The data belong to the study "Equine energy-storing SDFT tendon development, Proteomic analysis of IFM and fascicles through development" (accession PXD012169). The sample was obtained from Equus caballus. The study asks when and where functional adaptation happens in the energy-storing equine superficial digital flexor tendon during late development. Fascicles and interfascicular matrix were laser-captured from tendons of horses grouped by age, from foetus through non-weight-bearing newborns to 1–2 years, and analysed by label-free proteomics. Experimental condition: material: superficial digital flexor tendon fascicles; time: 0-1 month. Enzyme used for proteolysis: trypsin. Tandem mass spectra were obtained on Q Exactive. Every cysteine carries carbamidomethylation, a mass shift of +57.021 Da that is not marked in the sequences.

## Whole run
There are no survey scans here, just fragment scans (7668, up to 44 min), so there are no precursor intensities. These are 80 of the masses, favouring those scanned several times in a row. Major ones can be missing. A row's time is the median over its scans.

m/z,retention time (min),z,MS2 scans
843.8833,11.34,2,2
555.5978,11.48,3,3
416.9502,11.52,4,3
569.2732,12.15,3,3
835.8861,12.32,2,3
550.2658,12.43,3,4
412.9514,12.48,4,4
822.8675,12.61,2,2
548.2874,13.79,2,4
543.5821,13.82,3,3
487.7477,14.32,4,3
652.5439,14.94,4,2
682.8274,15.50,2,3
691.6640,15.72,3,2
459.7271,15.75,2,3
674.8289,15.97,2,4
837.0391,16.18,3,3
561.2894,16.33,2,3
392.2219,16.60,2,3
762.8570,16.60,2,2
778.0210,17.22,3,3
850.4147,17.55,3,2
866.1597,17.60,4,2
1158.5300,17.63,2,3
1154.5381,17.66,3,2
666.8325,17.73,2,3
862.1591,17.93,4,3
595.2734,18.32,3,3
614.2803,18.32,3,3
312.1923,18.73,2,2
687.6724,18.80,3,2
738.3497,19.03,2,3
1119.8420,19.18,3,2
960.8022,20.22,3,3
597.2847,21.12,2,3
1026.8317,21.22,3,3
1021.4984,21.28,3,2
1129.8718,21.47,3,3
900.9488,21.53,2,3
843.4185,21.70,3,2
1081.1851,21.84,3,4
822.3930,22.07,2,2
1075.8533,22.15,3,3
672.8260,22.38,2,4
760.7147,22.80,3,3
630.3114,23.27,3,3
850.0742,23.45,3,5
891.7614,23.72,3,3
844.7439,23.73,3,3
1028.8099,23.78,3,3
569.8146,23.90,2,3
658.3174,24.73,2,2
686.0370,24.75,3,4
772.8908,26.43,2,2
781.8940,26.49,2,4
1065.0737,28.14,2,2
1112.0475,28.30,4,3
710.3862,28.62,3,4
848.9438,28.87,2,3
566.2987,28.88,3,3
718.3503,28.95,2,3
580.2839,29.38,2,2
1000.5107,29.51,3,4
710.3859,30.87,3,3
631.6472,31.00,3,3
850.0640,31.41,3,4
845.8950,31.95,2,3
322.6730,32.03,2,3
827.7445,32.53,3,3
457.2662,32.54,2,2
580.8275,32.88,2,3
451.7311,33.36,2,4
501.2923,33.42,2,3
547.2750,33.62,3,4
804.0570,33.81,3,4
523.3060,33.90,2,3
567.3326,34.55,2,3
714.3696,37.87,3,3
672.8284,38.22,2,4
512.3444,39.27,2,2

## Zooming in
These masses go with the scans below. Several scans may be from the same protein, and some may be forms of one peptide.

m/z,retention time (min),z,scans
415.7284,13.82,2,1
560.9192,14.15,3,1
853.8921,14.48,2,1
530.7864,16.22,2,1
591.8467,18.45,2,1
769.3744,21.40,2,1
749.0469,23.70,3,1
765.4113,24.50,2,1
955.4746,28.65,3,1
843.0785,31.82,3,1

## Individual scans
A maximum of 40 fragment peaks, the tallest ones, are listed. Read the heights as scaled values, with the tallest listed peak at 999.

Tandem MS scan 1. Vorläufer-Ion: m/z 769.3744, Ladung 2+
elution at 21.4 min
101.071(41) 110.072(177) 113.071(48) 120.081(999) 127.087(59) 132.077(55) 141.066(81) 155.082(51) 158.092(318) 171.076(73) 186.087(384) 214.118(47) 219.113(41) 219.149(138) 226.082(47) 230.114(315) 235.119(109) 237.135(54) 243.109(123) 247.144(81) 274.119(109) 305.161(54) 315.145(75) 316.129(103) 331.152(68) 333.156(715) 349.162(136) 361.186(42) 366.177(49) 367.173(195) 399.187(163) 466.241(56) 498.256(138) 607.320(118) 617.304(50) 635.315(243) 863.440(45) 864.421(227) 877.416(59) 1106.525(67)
ID: NAFVNQPTAEVHPN
Match confidence: 0.99
Other candidates: nothing close
From: Collagen alpha-1(XII) chain (COL12A1, A0A3Q2HPX3)
Peaks accounted for:
120.08 → imm(F)
333.16 → b3
186.09 → b2
158.09 → a2
230.11 → y2
635.32 → internal PTAEVH
864.42 → y8
367.17 → y3
110.07 → imm(H)
399.19 → internal PTAE
498.26 → internal PTAEV
219.15 → internal FV-CO
349.16 → y3-H2O
243.11 → internal NQ
235.12 → internal HP
316.13 → b3-NH3
247.14 → internal FV
315.15 → b3-H2O
1106.53 → y10
466.24 → y4
305.16 → a3
237.14 → internal VH
366.18 → internal EVH
214.12 → internal VN
361.19 → internal FVN
219.11 → internal AF
101.07 → imm(Q)

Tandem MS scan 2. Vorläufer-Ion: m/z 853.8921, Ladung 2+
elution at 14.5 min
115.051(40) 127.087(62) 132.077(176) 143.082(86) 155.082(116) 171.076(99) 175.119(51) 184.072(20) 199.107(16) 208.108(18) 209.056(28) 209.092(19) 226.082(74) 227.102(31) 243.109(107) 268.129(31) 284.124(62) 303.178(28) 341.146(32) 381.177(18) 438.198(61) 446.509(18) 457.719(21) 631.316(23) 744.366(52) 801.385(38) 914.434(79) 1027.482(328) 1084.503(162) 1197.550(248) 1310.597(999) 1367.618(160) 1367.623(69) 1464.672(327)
ID: NQPGP[+15.9949]P[+15.9949]GP[+15.9949]P[+15.9949]GP[+15.9949]P[+15.9949]GSAGAR
Match confidence: 0.70
Other candidates: nothing close
From: Collagen alpha-1(XII) chain (COL12A1, A0A3Q2HPX3), if the peptide is right
Peaks accounted for:
1310.60 → y14
1027.48 → y11
1464.67 → y16
1197.55 → y13
1084.50 → y12
1367.62 → y15
155.08 → internal PG
243.11 → b2
171.08 → internal GP[+15.9949]
143.08 → internal GP[+15.9949]-CO
914.43 → y10
226.08 → b2-NH3
284.12 → internal GP[+15.9949]P[+15.9949]
127.09 → internal PG-CO
438.20 → internal PGP[+15.9949]P[+15.9949]G
744.37 → y8
175.12 → y1
801.39 → y9
341.15 → internal GP[+15.9949]P[+15.9949]G
268.13 → internal PGP[+15.9949]
227.10 → internal P[+15.9949]P[+15.9949]
303.18 → y3
631.32 → y7
457.72 → y10^2
381.18 → internal PGP[+15.9949]P[+15.9949]
199.11 → internal P[+15.9949]P[+15.9949]-CO

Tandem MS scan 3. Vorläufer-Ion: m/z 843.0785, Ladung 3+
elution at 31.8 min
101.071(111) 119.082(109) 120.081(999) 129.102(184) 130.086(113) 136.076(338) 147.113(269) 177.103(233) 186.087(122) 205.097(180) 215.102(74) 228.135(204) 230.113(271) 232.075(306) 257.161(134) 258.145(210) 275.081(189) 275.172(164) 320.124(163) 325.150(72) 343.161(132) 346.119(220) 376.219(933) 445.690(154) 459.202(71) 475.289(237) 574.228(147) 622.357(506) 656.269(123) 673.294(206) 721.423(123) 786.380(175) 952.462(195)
ID: ACNLDVILGFDGSSDQNVFVTQK
Match confidence: 0.99
Other candidates: nothing close
From: Collagen alpha-3(VI) chain (COL6A3, A0A5F5PTP6)
Peaks accounted for:
120.08 → imm(F)
376.22 → y3
622.36 → y5
232.08 → b2
230.11 → internal TQ
147.11 → y1
475.29 → y4
177.10 → internal GF-CO
346.12 → b3
258.15 → y2-NH3
673.29 → b6
228.14 → internal NL
275.08 → internal CN
129.10 → y1-H2O
205.10 → internal GF
786.38 → b7
275.17 → y2
320.12 → internal GFD
574.23 → b5
257.16 → y2-H2O
343.16 → internal NLD
656.27 → b6-NH3
721.42 → y6
130.09 → y1-NH3
101.07 → imm(Q)
215.10 → internal DV
459.20 → b4

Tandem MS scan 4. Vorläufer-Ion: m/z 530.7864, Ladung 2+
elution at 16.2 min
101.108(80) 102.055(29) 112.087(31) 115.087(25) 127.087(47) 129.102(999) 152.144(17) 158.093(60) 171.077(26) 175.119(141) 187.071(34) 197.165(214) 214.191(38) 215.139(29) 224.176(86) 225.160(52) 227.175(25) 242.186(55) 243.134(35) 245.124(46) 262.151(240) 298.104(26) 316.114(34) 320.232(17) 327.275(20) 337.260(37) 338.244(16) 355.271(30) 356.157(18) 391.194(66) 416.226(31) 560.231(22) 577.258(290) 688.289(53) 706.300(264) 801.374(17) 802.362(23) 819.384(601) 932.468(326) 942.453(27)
ID: KLLEGEESR
Match confidence: 0.99
Other candidates: nothing close
From: Vimentin (VIM, F7B5C4)
Peaks accounted for:
819.38 → y7
932.47 → y8
577.26 → y5
706.30 → y6
262.15 → y2
175.12 → y1
224.18 → b2-H2O
101.11 → a1
391.19 → y3
158.09 → y1-NH3
242.19 → b2
688.29 → y6-H2O
225.16 → b2-NH3
245.12 → y2-NH3
214.19 → a2
337.26 → b3-H2O
243.13 → internal LE
316.11 → internal EGE
187.07 → internal EG
112.09 → imm(R-NH3)
355.27 → b3
102.06 → imm(E)
215.14 → internal LE-CO
298.10 → internal EGE-H2O
227.18 → internal LL
802.36 → y7-NH3
560.23 → y5-NH3
327.28 → a3
801.37 → y7-H2O
338.24 → b3-NH3

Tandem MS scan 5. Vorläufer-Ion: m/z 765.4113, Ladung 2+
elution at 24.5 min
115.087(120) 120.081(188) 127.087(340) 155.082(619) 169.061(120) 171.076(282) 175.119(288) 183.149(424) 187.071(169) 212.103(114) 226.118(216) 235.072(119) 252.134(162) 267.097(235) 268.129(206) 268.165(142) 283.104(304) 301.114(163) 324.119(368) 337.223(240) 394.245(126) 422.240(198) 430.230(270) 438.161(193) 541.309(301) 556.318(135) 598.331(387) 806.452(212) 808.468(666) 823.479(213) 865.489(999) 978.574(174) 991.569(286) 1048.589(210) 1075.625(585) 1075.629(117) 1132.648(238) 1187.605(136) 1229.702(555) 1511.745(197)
ID: EGNPGPLGPIGPP[+15.9949]GVR
Match confidence: 0.65
Other candidates: nothing close
From: Collagen type V alpha 2 chain (COL5A2, A0A9L0RVK7), if the peptide is right
Peaks accounted for:
865.49 → y9
808.47 → y8
155.08 → internal PG
1075.63 → y11
1229.70 → y13
598.33 → y6
127.09 → internal PG-CO
283.10 → b3-H2O
541.31 → y5
175.12 → y1
171.08 → internal P[+15.9949]G
1132.65 → y12
268.13 → internal GPP[+15.9949]
422.24 → internal PGPLG
438.16 → b5-NH3
978.57 → y10
187.07 → b2
301.11 → b3
252.13 → internal PGP
268.17 → internal GPL
169.06 → b2-H2O
212.10 → internal NP

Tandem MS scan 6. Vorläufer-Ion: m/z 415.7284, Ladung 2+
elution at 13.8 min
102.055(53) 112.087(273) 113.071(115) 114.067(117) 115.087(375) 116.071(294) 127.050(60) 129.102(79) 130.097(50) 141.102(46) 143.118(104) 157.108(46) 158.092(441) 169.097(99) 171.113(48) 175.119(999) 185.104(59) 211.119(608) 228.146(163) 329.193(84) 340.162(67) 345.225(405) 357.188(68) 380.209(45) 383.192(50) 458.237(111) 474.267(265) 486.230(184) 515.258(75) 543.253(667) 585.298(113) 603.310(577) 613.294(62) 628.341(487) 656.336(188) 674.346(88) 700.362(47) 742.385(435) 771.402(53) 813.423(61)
ID: AREEGIR
Match confidence: 0.90
Other candidates: nothing close
Peaks accounted for:
175.12 → y1
543.25 → b5
211.12 → b2-NH3
603.31 → y5
628.34 → a6
158.09 → y1-NH3
742.39 → y6-NH3
345.23 → y3
112.09 → imm(R-NH3)
474.27 → y4
656.34 → b6
486.23 → b4
228.15 → b2
585.30 → y5-H2O
458.24 → a4
143.12 → internal GI-CO
329.19 → a3
515.26 → a5
357.19 → b3
340.16 → b3-NH3
102.06 → imm(E)
171.11 → internal GI
157.11 → y1-H2O
380.21 → y6^2

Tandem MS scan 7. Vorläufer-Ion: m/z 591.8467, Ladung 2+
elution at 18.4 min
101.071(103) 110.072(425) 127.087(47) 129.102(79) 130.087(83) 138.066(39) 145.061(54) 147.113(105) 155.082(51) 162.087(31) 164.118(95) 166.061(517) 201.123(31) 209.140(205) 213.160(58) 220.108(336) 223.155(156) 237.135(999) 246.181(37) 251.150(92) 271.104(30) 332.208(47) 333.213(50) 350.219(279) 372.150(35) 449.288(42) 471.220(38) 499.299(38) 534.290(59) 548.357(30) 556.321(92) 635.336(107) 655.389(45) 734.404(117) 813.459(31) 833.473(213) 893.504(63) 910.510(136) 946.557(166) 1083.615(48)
ID: VHIVVTSNSVK
Match confidence: 0.99
Other candidates: nothing close
From: Collagen alpha-1(XII) chain (COL12A1, A0A3Q2HPX3)
Peaks accounted for:
237.14 → b2
110.07 → imm(H)
350.22 → b3
833.47 → y8
209.14 → a2
946.56 → y9
223.16 → internal HI-CO
734.40 → y7
635.34 → y6
147.11 → y1
251.15 → internal HI
130.09 → y1-NH3
129.10 → y1-H2O
534.29 → y5
213.16 → internal IV
333.21 → y3
1083.62 → y10
332.21 → b3-H2O
449.29 → b4
246.18 → y2
201.12 → internal VT
548.36 → b5

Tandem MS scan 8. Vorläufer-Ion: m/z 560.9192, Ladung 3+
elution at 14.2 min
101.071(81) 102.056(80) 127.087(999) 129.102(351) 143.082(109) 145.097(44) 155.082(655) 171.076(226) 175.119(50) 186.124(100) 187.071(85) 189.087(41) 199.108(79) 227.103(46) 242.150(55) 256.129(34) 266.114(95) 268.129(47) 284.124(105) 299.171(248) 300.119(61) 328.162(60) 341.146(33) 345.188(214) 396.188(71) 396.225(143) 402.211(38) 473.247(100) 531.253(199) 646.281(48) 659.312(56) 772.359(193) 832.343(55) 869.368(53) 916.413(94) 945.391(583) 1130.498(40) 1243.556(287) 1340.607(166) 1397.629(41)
ID: GPEGPP[+15.9949]GKP[+15.9949]GEDGEP[+15.9949]GR
Match confidence: 0.75
Other candidates: nothing close
From: Collagen type V alpha 2 chain (COL5A2, A0A9L0RVK7), if the peptide is right
Peaks accounted for:
127.09 → a2
155.08 → b2
945.39 → y9
1243.56 → y12
299.17 → internal P[+15.9949]GK
171.08 → internal P[+15.9949]G
345.19 → y3
531.25 → y5
1340.61 → y13
396.23 → internal PP[+15.9949]GK
143.08 → internal P[+15.9949]G-CO
284.12 → b3
186.12 → internal GK
266.11 → b3-H2O
187.07 → internal EG
102.06 → imm(E)
199.11 → internal PE-CO
300.12 → internal P[+15.9949]GE
328.16 → y3-NH3
242.15 → internal KP[+15.9949]
832.34 → y8
175.12 → y1
646.28 → y6
268.13 → internal GPP[+15.9949]
227.10 → internal PE
1397.63 → y14
1130.50 → y11
256.13 → a3
341.15 → b4

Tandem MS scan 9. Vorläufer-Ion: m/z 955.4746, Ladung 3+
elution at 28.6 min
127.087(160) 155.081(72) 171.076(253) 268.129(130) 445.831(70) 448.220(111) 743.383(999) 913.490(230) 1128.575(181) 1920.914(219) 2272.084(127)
ID: GFTGLQGLP[+15.9949]GPP[+15.9949]GPNGEQGSAGIP[+15.9949]GPFGPR
Match confidence: 0.30
Other candidates: nothing close
From: Collagen type V alpha 2 chain (COL5A2, A0A9L0RVK7), if the peptide is right
Peaks accounted for:
743.38 → y7
171.08 → internal P[+15.9949]G
913.49 → y9
1920.91 → y20
1128.58 → y12
127.09 → internal GP-CO
268.13 → internal P[+15.9949]GP
155.08 → internal GP

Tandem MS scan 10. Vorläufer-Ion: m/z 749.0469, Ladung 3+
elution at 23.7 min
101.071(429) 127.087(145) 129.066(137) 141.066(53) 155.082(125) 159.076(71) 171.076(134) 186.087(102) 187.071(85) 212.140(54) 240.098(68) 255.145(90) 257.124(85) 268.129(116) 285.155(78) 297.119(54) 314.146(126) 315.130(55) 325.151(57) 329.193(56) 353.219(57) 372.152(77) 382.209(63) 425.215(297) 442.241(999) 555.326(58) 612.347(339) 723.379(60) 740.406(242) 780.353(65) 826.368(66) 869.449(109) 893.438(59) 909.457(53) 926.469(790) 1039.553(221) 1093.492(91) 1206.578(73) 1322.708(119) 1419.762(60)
ID: GAQGPP[+15.9949]GSTGPP[+15.9949]GLIGEQGIP[+15.9949]GPR
Match confidence: 0.65
Other candidates: nothing close
From: Collagen alpha-3(VI) chain (COL6A3, A0A5F5PTP6), if the peptide is right
Peaks accounted for:
442.24 → y4
926.47 → y9
101.07 → a2
612.35 → y6
425.22 → y4-NH3
740.41 → y7
1039.55 → y10
127.09 → internal GP-CO
129.07 → b2
171.08 → internal P[+15.9949]G
314.15 → b4
155.08 → internal GP
1322.71 → y13
268.13 → internal GPP[+15.9949]
869.45 → y8
186.09 → internal QG
1093.49 → b13
255.15 → y2-NH3
257.12 → b3
187.07 → internal GE
372.15 → internal GEQG
1206.58 → b14
159.08 → internal TG
240.10 → b3-NH3
826.37 → b10
723.38 → y7-NH3
1419.76 → y14
555.33 → y5
325.15 → internal GPP[+15.9949]G
329.19 → y3
315.13 → internal GEQ
297.12 → b4-NH3
141.07 → internal TG-H2O

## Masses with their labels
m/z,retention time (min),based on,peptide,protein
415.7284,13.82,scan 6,AREEGIR,-
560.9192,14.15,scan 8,GPEGPP[+15.9949]GKP[+15.9949]GEDGEP[+15.9949]GR (uncertain),"COL5A2, if the peptide is right"
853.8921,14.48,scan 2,NQPGP[+15.9949]P[+15.9949]GP[+15.9949]P[+15.9949]GP[+15.9949]P[+15.9949]GSAGAR (uncertain),"COL12A1, if the peptide is right"
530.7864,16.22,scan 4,KLLEGEESR,VIM
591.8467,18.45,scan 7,VHIVVTSNSVK,COL12A1
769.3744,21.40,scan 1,NAFVNQPTAEVHPN,COL12A1
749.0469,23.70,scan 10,GAQGPP[+15.9949]GSTGPP[+15.9949]GLIGEQGIP[+15.9949]GPR (uncertain),"COL6A3, if the peptide is right"
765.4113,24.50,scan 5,EGNPGPLGPIGPP[+15.9949]GVR (uncertain),"COL5A2, if the peptide is right"
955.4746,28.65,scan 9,GFTGLQGLP[+15.9949]GPP[+15.9949]GPNGEQGSAGIP[+15.9949]GPFGPR (only a guess),"COL5A2, if the peptide is right"
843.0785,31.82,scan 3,ACNLDVILGFDGSSDQNVFVTQK,COL6A3

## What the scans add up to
- Scans 1 and 7: 2 peptides of Collagen alpha-1(XII) chain (COL12A1, A0A3Q2HPX3). These scans cover residues 2560-2573 and 2653-2663 of its 3120 residues. Scan 2 may belong here too.